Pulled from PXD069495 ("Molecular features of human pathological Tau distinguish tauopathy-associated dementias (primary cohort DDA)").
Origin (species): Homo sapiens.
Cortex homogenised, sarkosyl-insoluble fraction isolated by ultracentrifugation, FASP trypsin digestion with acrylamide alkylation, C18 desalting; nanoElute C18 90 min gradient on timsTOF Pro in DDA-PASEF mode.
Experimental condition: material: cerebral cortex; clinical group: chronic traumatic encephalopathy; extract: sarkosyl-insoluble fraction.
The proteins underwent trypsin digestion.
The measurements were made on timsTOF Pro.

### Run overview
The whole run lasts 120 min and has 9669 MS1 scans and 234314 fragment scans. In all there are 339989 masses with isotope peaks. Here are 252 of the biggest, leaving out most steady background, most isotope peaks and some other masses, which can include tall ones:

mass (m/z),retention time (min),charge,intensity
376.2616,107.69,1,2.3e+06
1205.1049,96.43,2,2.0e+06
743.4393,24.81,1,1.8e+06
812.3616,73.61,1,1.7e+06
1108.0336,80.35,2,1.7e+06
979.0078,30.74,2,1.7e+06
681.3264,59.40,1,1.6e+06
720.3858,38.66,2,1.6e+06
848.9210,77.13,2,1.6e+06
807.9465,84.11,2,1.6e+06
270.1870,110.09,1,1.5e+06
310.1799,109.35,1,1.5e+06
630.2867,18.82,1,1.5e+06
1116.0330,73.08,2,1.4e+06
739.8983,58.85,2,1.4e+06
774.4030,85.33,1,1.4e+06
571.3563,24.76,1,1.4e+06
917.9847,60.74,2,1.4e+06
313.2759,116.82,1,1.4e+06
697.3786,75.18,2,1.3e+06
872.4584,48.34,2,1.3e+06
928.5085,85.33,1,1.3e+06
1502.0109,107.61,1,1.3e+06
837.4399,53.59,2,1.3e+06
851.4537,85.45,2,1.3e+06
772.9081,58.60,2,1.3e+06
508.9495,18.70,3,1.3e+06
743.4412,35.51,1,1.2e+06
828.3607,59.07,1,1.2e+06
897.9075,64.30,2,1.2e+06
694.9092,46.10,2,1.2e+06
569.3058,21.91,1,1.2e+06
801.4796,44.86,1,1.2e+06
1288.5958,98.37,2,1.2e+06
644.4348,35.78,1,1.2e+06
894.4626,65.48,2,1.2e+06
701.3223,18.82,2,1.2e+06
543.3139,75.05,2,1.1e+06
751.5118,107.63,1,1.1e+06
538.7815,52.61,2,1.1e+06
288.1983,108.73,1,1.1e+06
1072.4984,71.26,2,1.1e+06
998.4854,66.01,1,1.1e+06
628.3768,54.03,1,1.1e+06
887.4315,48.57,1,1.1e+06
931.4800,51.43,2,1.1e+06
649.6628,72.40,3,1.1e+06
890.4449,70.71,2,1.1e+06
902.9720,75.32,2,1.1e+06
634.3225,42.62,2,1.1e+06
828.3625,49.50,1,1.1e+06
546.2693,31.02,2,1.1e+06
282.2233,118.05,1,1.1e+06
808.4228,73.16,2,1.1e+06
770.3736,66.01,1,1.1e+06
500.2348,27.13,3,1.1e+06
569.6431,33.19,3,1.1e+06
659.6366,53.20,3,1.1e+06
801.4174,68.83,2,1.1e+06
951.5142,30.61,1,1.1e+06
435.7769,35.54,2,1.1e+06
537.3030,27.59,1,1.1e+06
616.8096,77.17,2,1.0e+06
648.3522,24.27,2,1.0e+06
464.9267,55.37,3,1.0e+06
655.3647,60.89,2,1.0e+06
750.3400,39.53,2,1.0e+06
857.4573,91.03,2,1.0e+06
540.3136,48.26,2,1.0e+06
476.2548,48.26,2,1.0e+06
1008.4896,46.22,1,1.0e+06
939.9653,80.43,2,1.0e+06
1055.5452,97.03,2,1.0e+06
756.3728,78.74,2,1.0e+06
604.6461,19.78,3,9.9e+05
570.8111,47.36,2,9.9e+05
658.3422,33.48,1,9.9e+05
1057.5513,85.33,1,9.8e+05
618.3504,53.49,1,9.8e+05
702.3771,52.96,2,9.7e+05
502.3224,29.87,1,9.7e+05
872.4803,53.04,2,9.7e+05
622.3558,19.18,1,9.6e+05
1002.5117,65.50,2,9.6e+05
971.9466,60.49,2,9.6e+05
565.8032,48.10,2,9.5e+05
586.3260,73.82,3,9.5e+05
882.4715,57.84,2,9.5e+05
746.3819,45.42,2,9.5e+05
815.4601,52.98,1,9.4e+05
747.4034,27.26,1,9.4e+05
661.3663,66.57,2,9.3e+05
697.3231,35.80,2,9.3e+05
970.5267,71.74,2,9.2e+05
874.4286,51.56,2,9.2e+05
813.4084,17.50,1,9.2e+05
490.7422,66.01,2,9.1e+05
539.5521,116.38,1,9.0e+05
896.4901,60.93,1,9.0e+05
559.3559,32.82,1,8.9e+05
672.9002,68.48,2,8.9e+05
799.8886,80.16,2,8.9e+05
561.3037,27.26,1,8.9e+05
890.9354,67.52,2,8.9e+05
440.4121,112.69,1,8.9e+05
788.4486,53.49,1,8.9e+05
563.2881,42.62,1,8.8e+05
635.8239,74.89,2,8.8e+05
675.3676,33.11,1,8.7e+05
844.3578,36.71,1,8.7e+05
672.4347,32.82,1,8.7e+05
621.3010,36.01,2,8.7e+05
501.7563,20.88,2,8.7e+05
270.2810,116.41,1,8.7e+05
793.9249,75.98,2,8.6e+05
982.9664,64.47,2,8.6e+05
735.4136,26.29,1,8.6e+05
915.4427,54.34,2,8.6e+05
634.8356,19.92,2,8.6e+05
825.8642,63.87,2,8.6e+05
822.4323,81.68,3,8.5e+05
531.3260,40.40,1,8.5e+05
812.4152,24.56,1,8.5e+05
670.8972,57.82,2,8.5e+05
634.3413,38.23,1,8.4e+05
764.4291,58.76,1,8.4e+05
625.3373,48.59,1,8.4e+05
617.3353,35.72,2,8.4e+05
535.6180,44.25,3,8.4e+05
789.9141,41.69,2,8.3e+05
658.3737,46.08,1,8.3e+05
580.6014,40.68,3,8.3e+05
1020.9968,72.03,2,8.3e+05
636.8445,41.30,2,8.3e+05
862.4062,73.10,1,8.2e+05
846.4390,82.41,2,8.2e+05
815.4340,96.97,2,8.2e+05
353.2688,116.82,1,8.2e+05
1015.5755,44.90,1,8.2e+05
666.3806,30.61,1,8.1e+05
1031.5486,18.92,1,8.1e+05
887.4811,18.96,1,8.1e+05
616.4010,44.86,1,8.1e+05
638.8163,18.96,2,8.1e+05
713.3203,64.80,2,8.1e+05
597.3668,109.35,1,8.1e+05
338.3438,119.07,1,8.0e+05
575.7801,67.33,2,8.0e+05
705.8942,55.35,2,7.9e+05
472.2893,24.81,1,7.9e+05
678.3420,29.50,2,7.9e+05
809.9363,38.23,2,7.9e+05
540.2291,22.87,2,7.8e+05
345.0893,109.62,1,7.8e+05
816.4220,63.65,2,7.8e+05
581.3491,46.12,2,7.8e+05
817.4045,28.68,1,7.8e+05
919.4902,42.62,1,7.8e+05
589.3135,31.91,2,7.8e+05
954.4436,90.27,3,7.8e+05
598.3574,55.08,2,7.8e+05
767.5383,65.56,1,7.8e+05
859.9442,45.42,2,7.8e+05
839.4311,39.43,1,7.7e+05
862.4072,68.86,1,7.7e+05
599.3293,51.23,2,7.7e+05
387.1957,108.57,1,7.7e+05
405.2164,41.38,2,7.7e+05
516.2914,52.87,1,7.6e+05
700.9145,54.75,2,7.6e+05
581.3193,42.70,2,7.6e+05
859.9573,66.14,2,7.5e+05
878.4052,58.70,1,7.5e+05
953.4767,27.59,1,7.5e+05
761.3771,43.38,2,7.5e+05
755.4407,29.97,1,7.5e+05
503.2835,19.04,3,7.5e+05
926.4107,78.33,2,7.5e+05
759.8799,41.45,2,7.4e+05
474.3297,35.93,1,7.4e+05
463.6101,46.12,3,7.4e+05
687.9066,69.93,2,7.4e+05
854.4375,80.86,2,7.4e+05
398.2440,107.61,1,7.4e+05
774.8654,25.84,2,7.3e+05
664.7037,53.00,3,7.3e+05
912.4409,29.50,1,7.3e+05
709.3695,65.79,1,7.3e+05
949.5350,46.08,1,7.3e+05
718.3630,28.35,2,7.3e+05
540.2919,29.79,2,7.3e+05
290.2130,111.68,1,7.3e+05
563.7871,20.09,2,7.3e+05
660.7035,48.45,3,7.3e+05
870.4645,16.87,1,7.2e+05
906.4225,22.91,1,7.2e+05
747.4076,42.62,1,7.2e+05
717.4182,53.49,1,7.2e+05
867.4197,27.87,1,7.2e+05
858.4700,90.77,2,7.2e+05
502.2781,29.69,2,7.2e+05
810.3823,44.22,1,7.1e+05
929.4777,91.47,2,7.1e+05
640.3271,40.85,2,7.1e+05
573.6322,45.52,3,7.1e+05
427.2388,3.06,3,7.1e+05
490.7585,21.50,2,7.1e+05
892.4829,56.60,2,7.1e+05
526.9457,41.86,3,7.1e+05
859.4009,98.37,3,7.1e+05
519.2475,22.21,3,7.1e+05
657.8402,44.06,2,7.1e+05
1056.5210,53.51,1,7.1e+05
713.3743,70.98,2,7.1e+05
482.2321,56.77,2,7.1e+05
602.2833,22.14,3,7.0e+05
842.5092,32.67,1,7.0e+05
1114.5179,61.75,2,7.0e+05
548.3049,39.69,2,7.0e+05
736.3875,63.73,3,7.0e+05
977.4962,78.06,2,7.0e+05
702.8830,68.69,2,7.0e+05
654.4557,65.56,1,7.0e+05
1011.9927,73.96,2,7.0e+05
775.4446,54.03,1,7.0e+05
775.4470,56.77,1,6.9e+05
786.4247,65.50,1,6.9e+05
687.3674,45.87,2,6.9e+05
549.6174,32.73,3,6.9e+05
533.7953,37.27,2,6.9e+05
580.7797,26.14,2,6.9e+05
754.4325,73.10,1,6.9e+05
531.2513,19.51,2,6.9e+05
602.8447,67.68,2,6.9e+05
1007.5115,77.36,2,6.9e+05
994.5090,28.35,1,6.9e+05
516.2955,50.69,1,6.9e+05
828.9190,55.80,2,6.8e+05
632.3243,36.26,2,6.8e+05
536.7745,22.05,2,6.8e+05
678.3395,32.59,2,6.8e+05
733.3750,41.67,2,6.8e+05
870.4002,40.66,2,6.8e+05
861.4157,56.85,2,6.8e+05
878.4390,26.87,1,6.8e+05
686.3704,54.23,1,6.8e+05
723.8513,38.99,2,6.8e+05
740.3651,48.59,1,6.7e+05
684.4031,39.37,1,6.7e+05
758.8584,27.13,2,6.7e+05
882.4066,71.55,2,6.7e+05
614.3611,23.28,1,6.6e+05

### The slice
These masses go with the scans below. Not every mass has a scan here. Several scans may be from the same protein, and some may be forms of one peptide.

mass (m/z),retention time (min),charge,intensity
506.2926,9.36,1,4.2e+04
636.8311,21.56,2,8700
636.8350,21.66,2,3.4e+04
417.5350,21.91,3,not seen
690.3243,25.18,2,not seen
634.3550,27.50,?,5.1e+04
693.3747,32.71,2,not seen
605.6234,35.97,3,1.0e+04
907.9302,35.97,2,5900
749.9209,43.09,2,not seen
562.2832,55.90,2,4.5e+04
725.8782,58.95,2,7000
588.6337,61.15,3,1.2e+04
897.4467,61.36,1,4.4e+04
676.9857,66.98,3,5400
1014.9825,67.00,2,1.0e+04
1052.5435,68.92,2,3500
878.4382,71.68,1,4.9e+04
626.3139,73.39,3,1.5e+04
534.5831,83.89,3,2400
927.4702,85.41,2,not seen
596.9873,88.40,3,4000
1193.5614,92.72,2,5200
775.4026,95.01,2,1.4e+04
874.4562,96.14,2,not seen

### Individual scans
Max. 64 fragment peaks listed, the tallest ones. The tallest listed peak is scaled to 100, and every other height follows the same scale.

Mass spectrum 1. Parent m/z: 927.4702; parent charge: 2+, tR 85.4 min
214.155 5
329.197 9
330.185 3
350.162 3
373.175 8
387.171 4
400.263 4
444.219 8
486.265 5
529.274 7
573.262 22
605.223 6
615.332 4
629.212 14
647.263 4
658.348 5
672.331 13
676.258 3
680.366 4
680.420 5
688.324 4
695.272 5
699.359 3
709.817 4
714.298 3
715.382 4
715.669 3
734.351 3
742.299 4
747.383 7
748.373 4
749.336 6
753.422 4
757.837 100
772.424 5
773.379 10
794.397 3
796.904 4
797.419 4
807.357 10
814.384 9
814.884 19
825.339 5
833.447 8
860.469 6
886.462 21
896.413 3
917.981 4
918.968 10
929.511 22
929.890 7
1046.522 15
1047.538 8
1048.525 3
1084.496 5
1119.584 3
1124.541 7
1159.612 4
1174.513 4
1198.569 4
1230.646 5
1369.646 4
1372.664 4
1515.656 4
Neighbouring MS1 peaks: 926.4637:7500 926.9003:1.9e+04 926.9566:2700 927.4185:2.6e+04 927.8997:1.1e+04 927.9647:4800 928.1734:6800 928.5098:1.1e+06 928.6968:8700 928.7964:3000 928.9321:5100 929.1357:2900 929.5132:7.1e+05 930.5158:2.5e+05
Peptide matches: {"LLLPGWC[+47.9847]HLTVEDGPR": "highly likely"}
Protein: Neurochondrin (NCDN, Q9UBB6)
Identified fragments: [(329.20, "y3"), (444.22, "y4"), (573.26, "y5"), (629.21, "internal PGWC[+47.9847]H"), (672.33, "y6"), (742.30, "internal PGWC[+47.9847]HL"), (757.84, "y13 2+"), (773.38, "y7"), (814.38, "y14 2+"), (886.46, "y8"), (1174.51, "y10")]

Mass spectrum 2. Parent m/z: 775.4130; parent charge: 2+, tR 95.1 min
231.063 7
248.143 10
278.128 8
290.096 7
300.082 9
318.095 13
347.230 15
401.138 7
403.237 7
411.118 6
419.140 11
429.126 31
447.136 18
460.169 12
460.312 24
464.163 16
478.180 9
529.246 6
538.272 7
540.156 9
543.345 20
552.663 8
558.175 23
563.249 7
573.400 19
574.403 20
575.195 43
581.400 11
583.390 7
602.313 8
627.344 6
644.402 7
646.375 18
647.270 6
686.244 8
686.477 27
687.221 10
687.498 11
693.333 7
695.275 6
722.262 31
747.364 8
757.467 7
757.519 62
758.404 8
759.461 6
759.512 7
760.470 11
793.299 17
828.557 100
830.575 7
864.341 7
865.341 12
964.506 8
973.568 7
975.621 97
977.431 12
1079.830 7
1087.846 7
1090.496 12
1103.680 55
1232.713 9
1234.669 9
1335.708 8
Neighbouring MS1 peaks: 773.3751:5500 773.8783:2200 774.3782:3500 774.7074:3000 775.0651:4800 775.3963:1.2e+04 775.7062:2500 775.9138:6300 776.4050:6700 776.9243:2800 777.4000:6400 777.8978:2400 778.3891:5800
Peptide matches: {"N[+0.9840]DSEQFAALLLVTK": "almost certain"}
Protein: Neurochondrin (NCDN, Q9UBB6)
Identified fragments: [(231.06, "b2"), (290.10, "a3"), (300.08, "b3-H2O"), (318.10, "b3"), (347.23, "y3"), (403.24, "internal FAAL"), (419.14, "a4"), (429.13, "b4-H2O"), (447.14, "b4"), (460.17, "internal DSEQ"), (460.31, "y4"), (543.35, "y10-H2O 2+"), (558.18, "b5-NH3"), (573.40, "y5"), (575.20, "b5"), (686.48, "y6"), (722.26, "b6"), (757.52, "y7"), (793.30, "b7"), (828.56, "y8"), (864.34, "b8"), (975.62, "y9"), (977.43, "b9"), (1090.50, "b10"), (1103.68, "y10"), (1232.71, "y11")]

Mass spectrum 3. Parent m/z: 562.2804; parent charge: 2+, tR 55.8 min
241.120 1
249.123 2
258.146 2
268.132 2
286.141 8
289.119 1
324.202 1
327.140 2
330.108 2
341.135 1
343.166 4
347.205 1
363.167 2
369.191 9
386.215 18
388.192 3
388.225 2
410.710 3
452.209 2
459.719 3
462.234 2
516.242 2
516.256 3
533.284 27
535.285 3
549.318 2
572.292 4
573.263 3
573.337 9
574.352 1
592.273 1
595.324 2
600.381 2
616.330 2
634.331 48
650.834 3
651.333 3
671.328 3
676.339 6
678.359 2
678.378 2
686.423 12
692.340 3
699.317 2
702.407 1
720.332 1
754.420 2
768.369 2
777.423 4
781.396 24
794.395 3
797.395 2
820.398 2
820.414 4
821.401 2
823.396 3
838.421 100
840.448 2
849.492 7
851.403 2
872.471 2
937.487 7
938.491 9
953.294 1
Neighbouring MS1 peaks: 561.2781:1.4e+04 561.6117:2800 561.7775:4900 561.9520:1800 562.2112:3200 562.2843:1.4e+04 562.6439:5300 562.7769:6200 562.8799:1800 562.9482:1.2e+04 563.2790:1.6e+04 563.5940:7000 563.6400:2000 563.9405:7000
Peptide matches: {"DAVGFTFPNR": "almost certain"}
Protein: Neurochondrin (NCDN, Q9UBB6)
Identified fragments: [(249.12, "internal FT"), (258.15, "a3"), (268.13, "b3-H2O"), (286.14, "b3"), (343.17, "b4"), (369.19, "y3-NH3"), (386.22, "y3"), (410.71, "y7-H2O 2+"), (516.26, "y4-NH3"), (533.28, "y4"), (573.26, "b6-H2O"), (634.33, "y5"), (720.33, "b7-H2O"), (781.40, "y6"), (820.41, "y7-H2O"), (821.40, "y7-NH3"), (838.42, "y7"), (937.49, "y8"), (938.49, "y8 M+1")]

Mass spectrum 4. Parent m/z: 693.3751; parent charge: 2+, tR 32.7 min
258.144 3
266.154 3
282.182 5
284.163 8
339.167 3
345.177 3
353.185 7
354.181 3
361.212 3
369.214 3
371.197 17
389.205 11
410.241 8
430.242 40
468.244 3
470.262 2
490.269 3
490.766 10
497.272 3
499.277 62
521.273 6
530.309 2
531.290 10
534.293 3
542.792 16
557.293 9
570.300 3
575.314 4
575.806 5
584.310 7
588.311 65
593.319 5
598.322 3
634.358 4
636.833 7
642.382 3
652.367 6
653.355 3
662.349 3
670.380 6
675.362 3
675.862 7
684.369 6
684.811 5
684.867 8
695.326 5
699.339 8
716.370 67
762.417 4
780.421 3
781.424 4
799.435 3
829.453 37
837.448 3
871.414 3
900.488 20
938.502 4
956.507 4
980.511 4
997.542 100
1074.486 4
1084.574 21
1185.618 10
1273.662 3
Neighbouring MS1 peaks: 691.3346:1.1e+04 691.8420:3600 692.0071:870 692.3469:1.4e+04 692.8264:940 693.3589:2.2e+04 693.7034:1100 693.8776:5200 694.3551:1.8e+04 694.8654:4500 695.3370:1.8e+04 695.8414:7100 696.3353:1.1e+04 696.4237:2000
Peptide matches: {"LSTSPALQGTPASR": "almost certain"}
Protein: Neurochondrin (NCDN, Q9UBB6)
Identified fragments: [(282.18, "internal PAL"), (284.16, "b3-H2O"), (369.21, "internal SPAL"), (371.20, "b4-H2O"), (389.21, "b4"), (410.24, "internal PALQ"), (430.24, "y4"), (468.24, "b5-H2O"), (490.27, "y10-H2O 2+"), (490.77, "y10-NH3 2+"), (499.28, "y10 2+"), (531.29, "y5"), (542.79, "y11 2+"), (557.29, "b6"), (570.30, "y6-H2O"), (584.31, "y12-H2O 2+"), (588.31, "y6"), (593.32, "y12 2+"), (636.83, "y13 2+"), (642.38, "a7"), (652.37, "b7-H2O"), (670.38, "b7"), (684.37, "p-H2O 2+"), (684.87, "p-NH3 2+"), (699.34, "y7-NH3"), (716.37, "y7"), (780.42, "b8-H2O"), (829.45, "y8"), (837.45, "b9-H2O"), (900.49, "y9"), (938.50, "b10-H2O"), (956.51, "b10"), (980.51, "y10-NH3"), (997.54, "y10"), (1084.57, "y11"), (1185.62, "y12")]

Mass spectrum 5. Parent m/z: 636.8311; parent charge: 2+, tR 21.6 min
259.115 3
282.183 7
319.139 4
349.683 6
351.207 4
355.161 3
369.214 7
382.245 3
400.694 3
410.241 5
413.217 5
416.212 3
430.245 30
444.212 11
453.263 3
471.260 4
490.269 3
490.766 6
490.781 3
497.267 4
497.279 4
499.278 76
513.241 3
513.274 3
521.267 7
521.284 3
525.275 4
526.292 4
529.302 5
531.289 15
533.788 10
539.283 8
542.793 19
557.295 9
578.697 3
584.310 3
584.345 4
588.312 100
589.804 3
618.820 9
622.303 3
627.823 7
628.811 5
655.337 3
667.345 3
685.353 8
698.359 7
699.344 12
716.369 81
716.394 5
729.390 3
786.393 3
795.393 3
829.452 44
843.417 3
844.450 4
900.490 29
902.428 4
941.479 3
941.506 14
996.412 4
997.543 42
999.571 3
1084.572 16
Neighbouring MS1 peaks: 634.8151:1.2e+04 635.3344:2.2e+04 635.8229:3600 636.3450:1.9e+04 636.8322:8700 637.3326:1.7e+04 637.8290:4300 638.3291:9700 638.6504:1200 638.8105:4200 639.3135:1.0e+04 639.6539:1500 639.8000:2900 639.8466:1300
Against scan 4, the neutral mass is about 113.09 Da lighter. Shared peaks include that scan's y6, y7, y8, y9, y10, y10 2+, y11 and y11 2+. Moved by the same mass: that scan's b6 to 444.21 (b5 here), b7 to 557.30 (b6 here), b10 to 843.42 (b9 here).
Peptide matches: {"STSPALQGTPASR": "almost certain"}
Protein: Neurochondrin (NCDN, Q9UBB6)
Identified fragments: [(282.18, "internal PAL"), (349.68, "y7-H2O 2+"), (355.16, "b4-H2O"), (369.21, "internal SPAL"), (410.24, "internal PALQ"), (413.22, "y4-NH3"), (416.21, "a5"), (430.25, "y4"), (444.21, "b5"), (490.27, "y10-H2O 2+"), (490.77, "y10-NH3 2+"), (499.28, "y10 2+"), (513.27, "y5-H2O"), (529.30, "a6"), (531.29, "y5"), (533.79, "y11-H2O 2+"), (539.28, "b6-H2O"), (542.79, "y11 2+"), (557.30, "b6"), (584.31, "y12-H2O 2+"), (588.31, "y6"), (627.82, "p-H2O 2+"), (667.35, "b7-H2O"), (685.35, "b7"), (698.36, "y7-H2O"), (699.34, "y7-NH3"), (716.37, "y7"), (829.45, "y8"), (843.42, "b9"), (900.49, "y9"), (997.54, "y10"), (1084.57, "y11")]

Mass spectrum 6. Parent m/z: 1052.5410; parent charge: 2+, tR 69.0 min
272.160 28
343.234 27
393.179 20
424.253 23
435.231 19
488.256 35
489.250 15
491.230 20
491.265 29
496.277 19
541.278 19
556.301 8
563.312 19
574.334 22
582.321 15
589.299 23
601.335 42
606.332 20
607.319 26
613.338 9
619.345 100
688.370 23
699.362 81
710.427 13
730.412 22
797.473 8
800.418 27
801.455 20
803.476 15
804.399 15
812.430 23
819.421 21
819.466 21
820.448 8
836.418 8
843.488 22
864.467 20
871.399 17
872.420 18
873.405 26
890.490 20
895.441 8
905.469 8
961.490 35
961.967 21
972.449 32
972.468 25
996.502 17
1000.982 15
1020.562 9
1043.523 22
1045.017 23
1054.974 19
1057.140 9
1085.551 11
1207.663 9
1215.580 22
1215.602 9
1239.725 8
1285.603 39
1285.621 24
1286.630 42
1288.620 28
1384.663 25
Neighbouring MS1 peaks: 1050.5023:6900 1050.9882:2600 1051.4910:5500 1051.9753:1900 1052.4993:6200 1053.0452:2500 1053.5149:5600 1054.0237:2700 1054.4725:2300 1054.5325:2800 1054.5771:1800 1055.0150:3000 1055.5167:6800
Peptide matches: {"LATYGITVAELTGDHQLC[+71.0371]K": "highly likely"}
Protein: U5 small nuclear ribonucleoprotein 200 kDa helicase (SNRNP200, O75643)
Identified fragments: [(272.16, "internal GIT"), (393.18, "internal ATYG"), (488.26, "b5-H2O"), (601.34, "b6-H2O"), (619.35, "b6"), (699.36, "y5"), (801.46, "b8-H2O"), (819.42, "y15-H2O 2+"), (819.47, "b8"), (871.40, "y7"), (890.49, "b9"), (972.45, "y8"), (1043.52, "p-H2O 2+"), (1085.55, "y9"), (1285.62, "y11"), (1384.66, "y12")]

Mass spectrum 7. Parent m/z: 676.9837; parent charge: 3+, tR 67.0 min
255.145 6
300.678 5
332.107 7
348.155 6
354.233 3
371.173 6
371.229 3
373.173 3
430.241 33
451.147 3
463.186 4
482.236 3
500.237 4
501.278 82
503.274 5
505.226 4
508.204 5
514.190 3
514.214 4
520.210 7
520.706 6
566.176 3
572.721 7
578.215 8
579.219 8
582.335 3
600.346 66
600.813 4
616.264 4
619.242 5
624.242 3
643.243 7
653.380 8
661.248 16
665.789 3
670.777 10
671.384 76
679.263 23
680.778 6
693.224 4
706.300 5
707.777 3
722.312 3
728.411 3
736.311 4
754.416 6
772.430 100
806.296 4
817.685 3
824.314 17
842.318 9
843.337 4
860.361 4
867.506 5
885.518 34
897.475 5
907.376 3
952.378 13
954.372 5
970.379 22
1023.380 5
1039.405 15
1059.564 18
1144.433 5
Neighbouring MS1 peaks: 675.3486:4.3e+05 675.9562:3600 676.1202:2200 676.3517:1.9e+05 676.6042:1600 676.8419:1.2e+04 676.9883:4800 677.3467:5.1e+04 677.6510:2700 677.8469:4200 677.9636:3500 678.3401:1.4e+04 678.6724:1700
Peptide matches: {"SM[+15.9949]IDDTYQC[+71.0371]LTAVAGTPR": "almost certain"}
Protein: Neurochondrin (NCDN, Q9UBB6)
Identified fragments: [(255.15, "y2-NH3"), (300.68, "y6 2+"), (332.11, "internal DDT"), (348.16, "b3"), (430.24, "y4"), (463.19, "b4"), (501.28, "y5"), (508.20, "internal DTYQ"), (514.21, "b5-CH4SO"), (578.22, "b5"), (582.34, "y6-H2O"), (600.35, "y6"), (653.38, "y7-H2O"), (661.25, "b6-H2O"), (671.38, "y7"), (679.26, "b6"), (754.42, "y8-H2O"), (772.43, "y8"), (824.31, "b7-H2O"), (842.32, "b7"), (867.51, "y9-H2O"), (885.52, "y9"), (952.38, "b8-H2O"), (970.38, "b8"), (1059.56, "y10"), (1144.43, "b9")]

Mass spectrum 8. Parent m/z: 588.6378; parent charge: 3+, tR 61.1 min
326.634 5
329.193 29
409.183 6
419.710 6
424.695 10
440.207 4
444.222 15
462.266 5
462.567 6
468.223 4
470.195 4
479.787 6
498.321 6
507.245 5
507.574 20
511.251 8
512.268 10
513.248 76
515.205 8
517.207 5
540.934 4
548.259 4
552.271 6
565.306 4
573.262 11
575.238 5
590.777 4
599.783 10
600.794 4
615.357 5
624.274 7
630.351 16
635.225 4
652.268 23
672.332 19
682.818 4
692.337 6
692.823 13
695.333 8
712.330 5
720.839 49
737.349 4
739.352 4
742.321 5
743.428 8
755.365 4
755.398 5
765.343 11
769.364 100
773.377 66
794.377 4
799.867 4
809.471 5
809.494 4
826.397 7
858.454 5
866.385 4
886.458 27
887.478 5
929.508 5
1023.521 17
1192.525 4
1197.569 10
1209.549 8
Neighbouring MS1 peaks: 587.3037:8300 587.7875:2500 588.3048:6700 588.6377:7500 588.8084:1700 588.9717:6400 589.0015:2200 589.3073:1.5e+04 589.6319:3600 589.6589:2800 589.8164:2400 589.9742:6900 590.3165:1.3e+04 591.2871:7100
Compared with scan 1, this peptide measures about 90.03 Da lighter. The peaks in common include that scan's y3, y4, y5, y6, y7 and y8. Moved by the same mass, divided by the ion's charge: scan 1's y14 2+ to 769.36 (y13 2+ here).
Peptide matches: {"LLPGWC[+71.0371]HLTVEDGPR": "almost certain"}
Protein: Neurochondrin (NCDN, Q9UBB6)
Identified fragments: [(329.19, "y3"), (444.22, "y4"), (512.27, "y9 2+"), (513.25, "y13 3+"), (515.21, "internal PGWC[+71.0371]"), (573.26, "y5"), (590.78, "y10-NH3 2+"), (652.27, "internal PGWC[+71.0371]H"), (672.33, "y6"), (712.33, "y12-NH3 2+"), (720.84, "y12 2+"), (755.37, "y7-H2O"), (769.36, "y13 2+"), (773.38, "y7"), (886.46, "y8"), (1023.52, "y9"), (1197.57, "y10")]

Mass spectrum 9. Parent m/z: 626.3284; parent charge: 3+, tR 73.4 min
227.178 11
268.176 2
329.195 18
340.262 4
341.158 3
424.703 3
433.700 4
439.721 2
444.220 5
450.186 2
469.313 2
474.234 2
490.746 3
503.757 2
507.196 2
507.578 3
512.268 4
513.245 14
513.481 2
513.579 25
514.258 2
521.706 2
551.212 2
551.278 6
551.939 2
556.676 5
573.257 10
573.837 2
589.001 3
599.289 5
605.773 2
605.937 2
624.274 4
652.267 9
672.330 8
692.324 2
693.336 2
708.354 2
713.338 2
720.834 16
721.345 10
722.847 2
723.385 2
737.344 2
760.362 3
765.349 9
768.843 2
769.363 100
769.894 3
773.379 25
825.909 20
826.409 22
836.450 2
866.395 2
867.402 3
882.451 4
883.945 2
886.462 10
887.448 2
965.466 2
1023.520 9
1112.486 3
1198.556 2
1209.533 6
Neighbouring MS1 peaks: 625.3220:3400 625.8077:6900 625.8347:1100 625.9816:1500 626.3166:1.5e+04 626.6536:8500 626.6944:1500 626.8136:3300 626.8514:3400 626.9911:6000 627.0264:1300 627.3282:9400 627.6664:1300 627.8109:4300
Against scan 1, the neutral mass is about 23.04 Da heavier. Recurring here: scan 1's y3, y4, y5, y6, y7 and y8. Moved by the same mass, divided by the ion's charge: scan 1's y13 2+ to 769.36, y14 2+ to 825.91.
Peptide matches: {"LLLPGWC[+71.0371]HLTVEDGPR": "almost certain"}
Protein: Neurochondrin (NCDN, Q9UBB6)
Identified fragments: [(227.18, "b2"), (329.20, "y3"), (340.26, "b3"), (341.16, "internal PGW"), (444.22, "y4"), (503.76, "y9-NH3 2+"), (512.27, "y9 2+"), (513.25, "y13 3+"), (513.58, "y13 3+ M+1"), (573.26, "y5"), (599.29, "y10 2+"), (652.27, "internal PGWC[+71.0371]H"), (672.33, "y6"), (692.32, "y11 2+"), (720.83, "y12 2+"), (760.36, "y13-H2O 2+"), (765.35, "internal PGWC[+71.0371]HL"), (769.36, "y13 2+"), (773.38, "y7"), (825.91, "y14 2+"), (826.41, "y14 2+ M+1"), (836.45, "b7-H2O"), (882.45, "y15 2+"), (886.46, "y8"), (1023.52, "y9")]

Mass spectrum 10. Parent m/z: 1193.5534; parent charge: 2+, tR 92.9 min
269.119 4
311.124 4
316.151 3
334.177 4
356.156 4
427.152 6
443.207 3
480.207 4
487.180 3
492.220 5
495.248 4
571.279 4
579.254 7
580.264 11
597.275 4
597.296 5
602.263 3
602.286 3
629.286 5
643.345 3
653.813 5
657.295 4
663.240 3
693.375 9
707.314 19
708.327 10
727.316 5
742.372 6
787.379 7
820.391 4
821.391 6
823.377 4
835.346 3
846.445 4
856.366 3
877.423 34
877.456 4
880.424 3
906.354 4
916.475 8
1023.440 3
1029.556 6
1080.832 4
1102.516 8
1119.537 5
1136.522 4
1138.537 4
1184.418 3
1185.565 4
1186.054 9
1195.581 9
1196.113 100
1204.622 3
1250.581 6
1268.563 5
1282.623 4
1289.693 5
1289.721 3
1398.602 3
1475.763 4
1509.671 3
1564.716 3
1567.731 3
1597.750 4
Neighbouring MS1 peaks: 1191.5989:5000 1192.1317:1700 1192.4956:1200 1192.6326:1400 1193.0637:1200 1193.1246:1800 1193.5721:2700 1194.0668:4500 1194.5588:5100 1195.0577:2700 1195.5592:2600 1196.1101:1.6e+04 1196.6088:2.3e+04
Peptide matches: {"EDVVTAC[+71.0371]YALMELGIQEC[+71.0371]TR": "highly likely"}
Protein: Neurochondrin (NCDN, Q9UBB6)
Identified fragments: [(316.15, "a3"), (443.21, "b4"), (579.25, "y4"), (597.30, "b6-H2O"), (707.31, "y5"), (820.39, "y6"), (877.42, "y7"), (1023.44, "b9"), (1102.52, "y9-NH3"), (1119.54, "y9"), (1136.52, "b10"), (1250.58, "y10"), (1509.67, "b13"), (1597.75, "y13")]

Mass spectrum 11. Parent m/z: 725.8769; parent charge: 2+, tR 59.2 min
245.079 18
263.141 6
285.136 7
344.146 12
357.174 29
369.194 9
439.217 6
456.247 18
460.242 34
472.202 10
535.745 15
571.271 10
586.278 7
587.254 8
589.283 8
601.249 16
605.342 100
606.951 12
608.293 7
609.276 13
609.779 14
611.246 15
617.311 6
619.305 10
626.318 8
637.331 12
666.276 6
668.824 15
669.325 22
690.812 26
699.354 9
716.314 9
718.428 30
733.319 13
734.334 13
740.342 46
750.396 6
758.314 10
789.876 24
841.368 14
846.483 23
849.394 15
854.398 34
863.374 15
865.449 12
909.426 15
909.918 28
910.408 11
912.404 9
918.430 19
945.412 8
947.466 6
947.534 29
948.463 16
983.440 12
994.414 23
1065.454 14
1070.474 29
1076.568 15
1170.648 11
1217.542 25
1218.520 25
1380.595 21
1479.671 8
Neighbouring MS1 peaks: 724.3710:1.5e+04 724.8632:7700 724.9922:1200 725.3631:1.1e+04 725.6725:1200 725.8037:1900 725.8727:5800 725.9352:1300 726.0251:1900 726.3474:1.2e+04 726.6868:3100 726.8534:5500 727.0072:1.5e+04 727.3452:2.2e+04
Peptide matches: {"LSC[+71.0371]ETQLPVSFR": "almost certain"}
Protein: U5 small nuclear ribonucleoprotein 200 kDa helicase (SNRNP200, O75643)
Identified fragments: [(587.25, "b5-H2O"), (605.34, "y5"), (617.31, "y10-NH3 2+"), (669.33, "y11 2+"), (718.43, "y6"), (733.32, "b6"), (846.48, "y7"), (947.53, "y8"), (1076.57, "y9")]

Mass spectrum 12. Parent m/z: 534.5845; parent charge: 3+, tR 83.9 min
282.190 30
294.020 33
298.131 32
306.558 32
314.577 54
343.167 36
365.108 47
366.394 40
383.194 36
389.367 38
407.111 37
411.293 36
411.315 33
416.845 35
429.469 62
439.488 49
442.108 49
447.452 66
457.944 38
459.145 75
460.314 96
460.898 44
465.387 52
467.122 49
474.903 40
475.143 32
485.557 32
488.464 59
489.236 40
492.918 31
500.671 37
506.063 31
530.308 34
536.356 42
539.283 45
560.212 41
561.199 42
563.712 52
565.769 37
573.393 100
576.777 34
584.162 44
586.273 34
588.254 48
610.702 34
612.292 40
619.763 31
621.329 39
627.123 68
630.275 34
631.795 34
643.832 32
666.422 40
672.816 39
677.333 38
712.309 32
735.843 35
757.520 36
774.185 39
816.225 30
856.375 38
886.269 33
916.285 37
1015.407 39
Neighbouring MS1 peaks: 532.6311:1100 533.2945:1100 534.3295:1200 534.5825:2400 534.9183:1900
Peptide matches: {"NDSEQFAALLLVTK with an iron(III) ion in place of three protons (+52.911 Da) (unlocalised)": "about even"}
Protein: Neurochondrin (NCDN, Q9UBB6), if the peptide is right
Identified fragments: [(460.31, "y4"), (573.39, "y5"), (627.12, "b5"), (735.84, "y13-NH3 2+"), (757.52, "y7"), (774.19, "b6")]

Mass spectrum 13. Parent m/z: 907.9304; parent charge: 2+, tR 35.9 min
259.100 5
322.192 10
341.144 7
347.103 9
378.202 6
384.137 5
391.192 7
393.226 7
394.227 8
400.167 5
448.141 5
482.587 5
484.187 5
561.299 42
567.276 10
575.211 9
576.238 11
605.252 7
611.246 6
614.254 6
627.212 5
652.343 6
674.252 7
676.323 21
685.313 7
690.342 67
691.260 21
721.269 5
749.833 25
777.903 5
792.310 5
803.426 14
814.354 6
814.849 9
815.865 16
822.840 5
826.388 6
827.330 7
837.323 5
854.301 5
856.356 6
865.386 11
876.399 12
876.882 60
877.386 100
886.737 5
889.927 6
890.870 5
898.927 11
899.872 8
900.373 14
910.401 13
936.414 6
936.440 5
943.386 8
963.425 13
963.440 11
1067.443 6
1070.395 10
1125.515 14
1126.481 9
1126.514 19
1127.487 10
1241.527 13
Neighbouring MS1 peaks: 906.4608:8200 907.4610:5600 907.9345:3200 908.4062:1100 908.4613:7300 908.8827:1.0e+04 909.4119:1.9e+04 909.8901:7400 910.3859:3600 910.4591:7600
Peptide matches: {"LAHAC[+71.0371]GSDWIPAGSSGSK": "highly likely"}
Protein: Neurochondrin (NCDN, Q9UBB6)
Identified fragments: [(322.19, "b3"), (378.20, "y4"), (393.23, "b4"), (567.28, "b5"), (690.34, "y8"), (803.43, "y9"), (815.87, "y16 2+"), (898.93, "p-H2O 2+"), (1125.52, "b10"), (1126.51, "b10 M+1")]

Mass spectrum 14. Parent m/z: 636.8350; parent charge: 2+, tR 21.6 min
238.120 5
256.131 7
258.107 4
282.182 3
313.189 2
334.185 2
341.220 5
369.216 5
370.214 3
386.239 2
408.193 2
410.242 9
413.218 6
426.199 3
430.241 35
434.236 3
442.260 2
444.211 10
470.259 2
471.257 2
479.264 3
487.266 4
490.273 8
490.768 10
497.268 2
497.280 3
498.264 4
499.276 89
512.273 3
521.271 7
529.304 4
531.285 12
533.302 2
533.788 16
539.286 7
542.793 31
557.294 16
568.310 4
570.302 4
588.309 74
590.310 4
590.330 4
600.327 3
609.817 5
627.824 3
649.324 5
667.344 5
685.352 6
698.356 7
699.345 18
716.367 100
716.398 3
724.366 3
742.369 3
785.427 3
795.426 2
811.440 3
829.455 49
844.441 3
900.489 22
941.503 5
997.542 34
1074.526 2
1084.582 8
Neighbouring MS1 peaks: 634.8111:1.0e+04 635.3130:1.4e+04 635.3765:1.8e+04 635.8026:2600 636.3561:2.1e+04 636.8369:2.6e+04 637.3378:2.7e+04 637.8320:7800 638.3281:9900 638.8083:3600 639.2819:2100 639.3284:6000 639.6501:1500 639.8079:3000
The same precursor as scan 5 and at about the same time. Shared peaks include that scan's y6, y7, y8, y9, y10, y10 2+, y11 and y11 2+.
Peptide matches: {"STSPALQGTPASR": "almost certain"}
Protein: Neurochondrin (NCDN, Q9UBB6)
Identified fragments: [(238.12, "internal SPA-H2O"), (256.13, "internal SPA"), (258.11, "b3-H2O"), (282.18, "internal PAL"), (313.19, "internal ALQ"), (369.22, "internal SPAL"), (410.24, "internal PALQ"), (413.22, "y4-NH3"), (426.20, "b5-H2O"), (430.24, "y4"), (444.21, "b5"), (490.27, "y10-H2O 2+"), (490.77, "y10-NH3 2+"), (499.28, "y10 2+"), (531.29, "y5"), (533.79, "y11-H2O 2+"), (539.29, "b6-H2O"), (542.79, "y11 2+"), (557.29, "b6"), (568.31, "internal PALQGT"), (570.30, "y6-H2O"), (588.31, "y6"), (627.82, "p-H2O 2+"), (667.34, "b7-H2O"), (685.35, "b7"), (698.36, "y7-H2O"), (699.35, "y7-NH3"), (716.37, "y7"), (724.37, "b8-H2O"), (742.37, "b8"), (811.44, "y8-H2O"), (829.46, "y8"), (900.49, "y9"), (997.54, "y10"), (1084.58, "y11")]

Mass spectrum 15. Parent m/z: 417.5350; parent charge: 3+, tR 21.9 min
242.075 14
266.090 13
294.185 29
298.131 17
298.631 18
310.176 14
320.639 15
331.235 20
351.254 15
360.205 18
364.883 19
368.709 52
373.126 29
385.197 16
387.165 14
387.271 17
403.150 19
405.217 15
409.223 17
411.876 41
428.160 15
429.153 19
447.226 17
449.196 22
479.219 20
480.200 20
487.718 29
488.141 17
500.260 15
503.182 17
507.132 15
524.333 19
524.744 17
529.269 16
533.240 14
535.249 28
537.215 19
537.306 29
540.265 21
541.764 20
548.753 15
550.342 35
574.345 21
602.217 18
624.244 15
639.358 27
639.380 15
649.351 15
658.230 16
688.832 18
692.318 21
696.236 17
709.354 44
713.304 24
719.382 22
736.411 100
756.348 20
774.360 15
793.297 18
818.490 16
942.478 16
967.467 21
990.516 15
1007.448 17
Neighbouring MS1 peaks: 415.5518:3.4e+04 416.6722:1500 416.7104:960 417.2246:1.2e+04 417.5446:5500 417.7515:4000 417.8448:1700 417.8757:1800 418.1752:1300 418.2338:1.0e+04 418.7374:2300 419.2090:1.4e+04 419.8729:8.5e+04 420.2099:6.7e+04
Peptide matches: {"APDGC[+71.0371]PDHVLR": "almost certain"}
Protein: Neurochondrin (NCDN, Q9UBB6)
Identified fragments: [(368.71, "y6 2+"), (387.27, "y3"), (447.23, "y7-NH3 2+"), (524.33, "y4"), (533.24, "y9-NH3 2+"), (541.76, "y9 2+"), (639.36, "y5"), (719.38, "y6-NH3"), (736.41, "y6"), (967.47, "y8")]

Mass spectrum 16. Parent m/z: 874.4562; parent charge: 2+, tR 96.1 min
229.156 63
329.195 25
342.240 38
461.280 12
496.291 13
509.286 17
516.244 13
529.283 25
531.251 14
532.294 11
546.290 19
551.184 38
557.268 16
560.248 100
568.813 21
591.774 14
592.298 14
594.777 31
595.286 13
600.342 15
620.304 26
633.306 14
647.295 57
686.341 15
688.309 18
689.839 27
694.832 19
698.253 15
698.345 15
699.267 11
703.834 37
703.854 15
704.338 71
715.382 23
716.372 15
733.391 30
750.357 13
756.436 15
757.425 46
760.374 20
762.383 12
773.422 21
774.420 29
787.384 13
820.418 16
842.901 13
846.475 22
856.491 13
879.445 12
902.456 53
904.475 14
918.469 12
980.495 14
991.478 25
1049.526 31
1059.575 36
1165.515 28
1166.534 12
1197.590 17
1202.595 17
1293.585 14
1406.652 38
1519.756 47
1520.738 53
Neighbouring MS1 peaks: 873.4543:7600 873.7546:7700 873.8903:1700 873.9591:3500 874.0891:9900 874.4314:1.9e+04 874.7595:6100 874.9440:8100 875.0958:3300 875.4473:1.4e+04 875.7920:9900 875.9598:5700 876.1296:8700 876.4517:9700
Peptide matches: {"AEDASKFELC[+71.0371]QLLPL": "more likely than not"}
Protein: Neurochondrin (NCDN, Q9UBB6), if the peptide is right
Identified fragments: [(229.16, "y2"), (342.24, "y3"), (529.28, "internal LC[+71.0371]QL"), (647.30, "b11 2+"), (694.83, "b12-H2O 2+"), (703.83, "b12 2+"), (757.43, "y6"), (760.37, "b13 2+"), (774.42, "y13 2+"), (991.48, "b9"), (1165.52, "b10"), (1293.59, "b11"), (1406.65, "b12"), (1519.76, "b13")]

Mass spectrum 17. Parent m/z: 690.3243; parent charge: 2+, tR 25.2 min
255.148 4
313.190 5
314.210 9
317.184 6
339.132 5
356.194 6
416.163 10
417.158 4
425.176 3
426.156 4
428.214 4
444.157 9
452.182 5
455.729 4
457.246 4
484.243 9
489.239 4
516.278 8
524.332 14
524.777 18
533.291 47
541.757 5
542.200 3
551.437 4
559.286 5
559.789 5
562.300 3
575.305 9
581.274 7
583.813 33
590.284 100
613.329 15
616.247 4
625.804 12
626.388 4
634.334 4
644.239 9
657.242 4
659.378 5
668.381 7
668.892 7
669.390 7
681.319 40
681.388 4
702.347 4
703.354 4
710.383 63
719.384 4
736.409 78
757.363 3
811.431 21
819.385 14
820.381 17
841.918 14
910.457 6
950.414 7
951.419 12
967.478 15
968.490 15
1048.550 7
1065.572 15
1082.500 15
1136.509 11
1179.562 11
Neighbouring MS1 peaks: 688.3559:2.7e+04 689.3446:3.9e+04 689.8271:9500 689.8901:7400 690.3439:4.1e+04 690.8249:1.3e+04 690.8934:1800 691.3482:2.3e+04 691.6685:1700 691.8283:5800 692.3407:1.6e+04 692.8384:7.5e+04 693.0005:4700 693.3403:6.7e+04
Against scan 15, the neutral mass is about 129.05 Da heavier. Shared peaks include scan 15's y4, y6, y8 and y9 2+.
Peptide matches: {"EAPDGC[+71.0371]PDHVLR": "almost certain"}
Protein: Neurochondrin (NCDN, Q9UBB6)
Identified fragments: [(444.16, "internal PDGC[+71.0371]"), (452.18, "b5-H2O"), (455.73, "y7 2+"), (484.24, "y8 2+"), (524.33, "y4"), (541.76, "y9 2+"), (562.30, "internal PDHVL"), (581.27, "y10-H2O 2+"), (590.28, "y10 2+"), (625.80, "y11 2+"), (644.24, "b6"), (681.32, "p-H2O 2+"), (719.38, "y6-NH3"), (736.41, "y6"), (910.46, "y7"), (967.48, "y8"), (968.49, "y8 M+1"), (1082.50, "y9"), (1179.56, "y10")]

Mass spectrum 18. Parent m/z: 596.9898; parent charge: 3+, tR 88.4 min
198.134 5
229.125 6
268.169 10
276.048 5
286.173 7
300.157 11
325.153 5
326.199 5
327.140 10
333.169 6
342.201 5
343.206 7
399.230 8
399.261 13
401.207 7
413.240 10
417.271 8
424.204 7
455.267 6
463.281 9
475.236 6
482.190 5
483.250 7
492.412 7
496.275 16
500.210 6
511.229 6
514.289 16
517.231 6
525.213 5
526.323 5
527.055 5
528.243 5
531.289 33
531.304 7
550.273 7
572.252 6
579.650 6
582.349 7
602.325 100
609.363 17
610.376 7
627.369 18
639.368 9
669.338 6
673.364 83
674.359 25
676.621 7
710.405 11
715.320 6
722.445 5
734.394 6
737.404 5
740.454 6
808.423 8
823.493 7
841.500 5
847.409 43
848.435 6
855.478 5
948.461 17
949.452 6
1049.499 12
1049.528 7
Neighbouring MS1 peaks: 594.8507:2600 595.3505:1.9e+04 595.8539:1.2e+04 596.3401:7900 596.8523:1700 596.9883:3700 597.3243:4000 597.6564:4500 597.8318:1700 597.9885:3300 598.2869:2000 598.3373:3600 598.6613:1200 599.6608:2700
Peptide matches: {"LTAIDILTTC[+71.0371]AADIQR": "almost certain"}
Protein: U5 small nuclear ribonucleoprotein 200 kDa helicase (SNRNP200, O75643)
Identified fragments: [(268.17, "b3-H2O"), (286.17, "b3"), (300.16, "internal AID"), (342.20, "internal IDI"), (399.23, "y3-NH3"), (399.26, "b4"), (413.24, "internal AIDI"), (424.20, "y7 2+"), (496.28, "b5-H2O"), (514.29, "b5"), (531.29, "y4"), (602.33, "y5"), (609.36, "b6-H2O"), (627.37, "b6"), (673.36, "y6"), (722.45, "b7-H2O"), (740.45, "b7"), (823.49, "b8-H2O"), (841.50, "b8"), (847.41, "y7"), (948.46, "y8"), (1049.50, "y9")]

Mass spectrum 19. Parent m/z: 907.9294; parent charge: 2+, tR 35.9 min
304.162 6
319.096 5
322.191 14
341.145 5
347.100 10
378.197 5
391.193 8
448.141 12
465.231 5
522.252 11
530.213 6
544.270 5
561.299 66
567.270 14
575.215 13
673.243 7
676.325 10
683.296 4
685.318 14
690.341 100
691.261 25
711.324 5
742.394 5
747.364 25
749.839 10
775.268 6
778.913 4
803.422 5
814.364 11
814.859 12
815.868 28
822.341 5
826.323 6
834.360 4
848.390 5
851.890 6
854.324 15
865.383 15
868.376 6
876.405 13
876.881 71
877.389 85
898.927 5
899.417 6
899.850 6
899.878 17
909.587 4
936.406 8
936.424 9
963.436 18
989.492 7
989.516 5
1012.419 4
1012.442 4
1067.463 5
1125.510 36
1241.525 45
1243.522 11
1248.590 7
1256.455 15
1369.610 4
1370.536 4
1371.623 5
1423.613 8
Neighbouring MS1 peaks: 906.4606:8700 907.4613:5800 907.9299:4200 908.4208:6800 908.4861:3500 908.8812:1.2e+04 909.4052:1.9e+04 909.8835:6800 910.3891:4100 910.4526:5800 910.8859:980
The same precursor as scan 13 and at about the same time. Recurring here: that scan's b3, b5, b10, y4, y8, y9 and y16 2+.
Peptide matches: {"LAHAC[+71.0371]GSDWIPAGSSGSK": "almost certain"}
Protein: Neurochondrin (NCDN, Q9UBB6)
Identified fragments: [(322.19, "b3"), (378.20, "y4"), (465.23, "y5"), (522.25, "y6"), (567.27, "b5"), (690.34, "y8"), (711.32, "b7"), (803.42, "y9"), (815.87, "y16 2+"), (898.93, "p-H2O 2+"), (899.42, "p-NH3 2+"), (989.52, "y10"), (1012.44, "b9"), (1125.51, "b10"), (1248.59, "y13")]
Probably co-isolated: GDC[+71.0371]VEC[+71.0371]MAC[+71.0371]SDNTVR, 2+, precursor 908.36. Ions: b3 347.10, b5 575.22, y7 865.38, y8 936.42, y9 1067.46

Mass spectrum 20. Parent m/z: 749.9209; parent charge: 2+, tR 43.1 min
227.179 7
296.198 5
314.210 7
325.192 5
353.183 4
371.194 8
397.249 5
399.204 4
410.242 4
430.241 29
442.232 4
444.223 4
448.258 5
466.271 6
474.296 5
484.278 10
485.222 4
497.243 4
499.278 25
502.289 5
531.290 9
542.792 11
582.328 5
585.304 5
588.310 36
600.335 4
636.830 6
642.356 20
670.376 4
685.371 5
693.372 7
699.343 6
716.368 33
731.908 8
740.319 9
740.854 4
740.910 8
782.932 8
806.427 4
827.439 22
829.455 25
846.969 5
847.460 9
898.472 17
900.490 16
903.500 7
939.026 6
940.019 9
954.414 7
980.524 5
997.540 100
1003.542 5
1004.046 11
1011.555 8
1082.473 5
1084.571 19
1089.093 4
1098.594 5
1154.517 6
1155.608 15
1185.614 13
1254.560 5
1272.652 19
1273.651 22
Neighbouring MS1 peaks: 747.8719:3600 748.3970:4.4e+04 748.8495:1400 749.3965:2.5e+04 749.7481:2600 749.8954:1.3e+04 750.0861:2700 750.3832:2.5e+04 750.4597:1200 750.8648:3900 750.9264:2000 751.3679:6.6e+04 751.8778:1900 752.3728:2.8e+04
Relative to scan 4, the neutral mass is about 113.09 Da heavier. Recurring here: that scan's y8, y9, y10, y10 2+, y11, y11 2+, y12 and y13 2+. Shifted by that mass: that scan's b4 to 502.29 (b5 here), b6 to 670.38 (b7 here).
Peptide matches: {"LLSTSPALQGTPASR": "almost certain"}
Protein: Neurochondrin (NCDN, Q9UBB6)
Identified fragments: [(227.18, "b2"), (296.20, "b3-H2O"), (314.21, "b3"), (397.25, "b4-H2O"), (410.24, "internal PALQ"), (430.24, "y4"), (442.23, "y9-NH3 2+"), (474.30, "a5"), (484.28, "b5-H2O"), (499.28, "y10 2+"), (502.29, "b5"), (531.29, "y5"), (542.79, "y11 2+"), (588.31, "y6"), (636.83, "y13 2+"), (670.38, "b7"), (693.37, "y14 2+"), (699.34, "y7-NH3"), (716.37, "y7"), (740.91, "p-H2O 2+"), (829.46, "y8"), (900.49, "y9"), (980.52, "y10-NH3"), (997.54, "y10"), (1084.57, "y11"), (1185.61, "y12"), (1272.65, "y13"), (1273.65, "y13 M+1")]
Probably co-isolated: MLTAQDVSYDEAR, 2+, precursor 749.85. Ions: y6 740.32, y8 954.41, y9 1082.47, y11 1254.56

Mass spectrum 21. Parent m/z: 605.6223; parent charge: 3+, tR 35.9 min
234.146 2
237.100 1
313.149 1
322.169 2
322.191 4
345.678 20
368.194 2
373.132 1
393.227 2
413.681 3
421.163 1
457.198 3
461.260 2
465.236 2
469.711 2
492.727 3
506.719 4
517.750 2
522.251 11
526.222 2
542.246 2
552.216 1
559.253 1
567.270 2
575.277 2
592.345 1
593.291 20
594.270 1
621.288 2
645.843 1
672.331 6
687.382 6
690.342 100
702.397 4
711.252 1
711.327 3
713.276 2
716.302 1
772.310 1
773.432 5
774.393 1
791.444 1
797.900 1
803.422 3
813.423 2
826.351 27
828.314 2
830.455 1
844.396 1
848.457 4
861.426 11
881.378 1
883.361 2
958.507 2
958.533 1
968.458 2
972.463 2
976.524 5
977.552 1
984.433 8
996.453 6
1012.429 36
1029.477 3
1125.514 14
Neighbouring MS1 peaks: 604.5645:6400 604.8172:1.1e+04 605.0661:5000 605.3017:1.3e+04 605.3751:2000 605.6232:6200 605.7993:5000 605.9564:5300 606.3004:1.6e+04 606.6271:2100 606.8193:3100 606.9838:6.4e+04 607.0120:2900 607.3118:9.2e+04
Same neutral mass as scan 19, at another charge and at about the same time. Recurring here: that scan's b5, b7, b9, b10, y5, y6, y8 and y9.
Peptide matches: {"LAHAC[+71.0371]GSDWIPAGSSGSK": "almost certain"}
Protein: Neurochondrin (NCDN, Q9UBB6)
Identified fragments: [(234.15, "y2"), (313.15, "internal PAGS"), (322.19, "b3"), (345.68, "y8 2+"), (393.23, "b4"), (413.68, "b8 2+"), (465.24, "y5"), (506.72, "b9 2+"), (522.25, "y6"), (567.27, "b5"), (575.28, "y7-H2O"), (593.29, "y7"), (672.33, "y8-H2O"), (690.34, "y8"), (711.33, "b7"), (803.42, "y9"), (826.35, "b8"), (972.46, "y10-NH3"), (984.43, "a9"), (1012.43, "b9"), (1125.51, "b10")]

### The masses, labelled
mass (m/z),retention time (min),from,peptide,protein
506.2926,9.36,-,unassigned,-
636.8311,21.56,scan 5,STSPALQGTPASR,NCDN
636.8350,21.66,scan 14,STSPALQGTPASR,NCDN
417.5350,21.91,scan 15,APDGC[+71.0371]PDHVLR,NCDN
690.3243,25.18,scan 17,EAPDGC[+71.0371]PDHVLR,NCDN
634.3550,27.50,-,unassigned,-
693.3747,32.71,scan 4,LSTSPALQGTPASR,NCDN
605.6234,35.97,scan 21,LAHAC[+71.0371]GSDWIPAGSSGSK,NCDN
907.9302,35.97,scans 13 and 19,LAHAC[+71.0371]GSDWIPAGSSGSK,NCDN
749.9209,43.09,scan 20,LLSTSPALQGTPASR,NCDN
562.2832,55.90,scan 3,DAVGFTFPNR,NCDN
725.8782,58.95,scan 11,LSC[+71.0371]ETQLPVSFR,SNRNP200
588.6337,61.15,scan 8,LLPGWC[+71.0371]HLTVEDGPR,NCDN
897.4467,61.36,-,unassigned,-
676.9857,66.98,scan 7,SM[+15.9949]IDDTYQC[+71.0371]LTAVAGTPR,NCDN
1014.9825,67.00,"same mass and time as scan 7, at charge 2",SM[+15.9949]IDDTYQC[+71.0371]LTAVAGTPR,NCDN
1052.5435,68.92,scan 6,LATYGITVAELTGDHQLC[+71.0371]K,SNRNP200
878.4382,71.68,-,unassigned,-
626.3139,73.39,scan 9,LLLPGWC[+71.0371]HLTVEDGPR,NCDN
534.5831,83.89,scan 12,"NDSEQFAALLLVTK, carrying an iron(III) ion in place of three protons (+52.911 Da) at an undetermined site (only a guess)","NCDN, if the peptide is right"
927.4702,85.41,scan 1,LLLPGWC[+47.9847]HLTVEDGPR,NCDN
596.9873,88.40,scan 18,LTAIDILTTC[+71.0371]AADIQR,SNRNP200
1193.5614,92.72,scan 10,EDVVTAC[+71.0371]YALMELGIQEC[+71.0371]TR,NCDN
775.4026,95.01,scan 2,N[+0.9840]DSEQFAALLLVTK,NCDN
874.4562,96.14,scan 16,AEDASKFELC[+71.0371]QLLPL (uncertain),"NCDN, if the peptide is right"

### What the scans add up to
- Scans 1, 2, 3, 4, 5, 7, 8, 9, 10, 13, 14, 15, 17, 19, 20 and 21: 12 peptides of Neurochondrin (NCDN, Q9UBB6). These scans cover residues 48-61, 78-87, 93-104, 150-167, 288-305, 331-350, 463-478 and 579-593 of its 729 residues. Scans 12 and 16 may belong here too.
- Scans 6, 11 and 18: 3 peptides of U5 small nuclear ribonucleoprotein 200 kDa helicase (SNRNP200, O75643). These scans cover residues 559-577, 1276-1287 and 1571-1586 of its 2136 residues.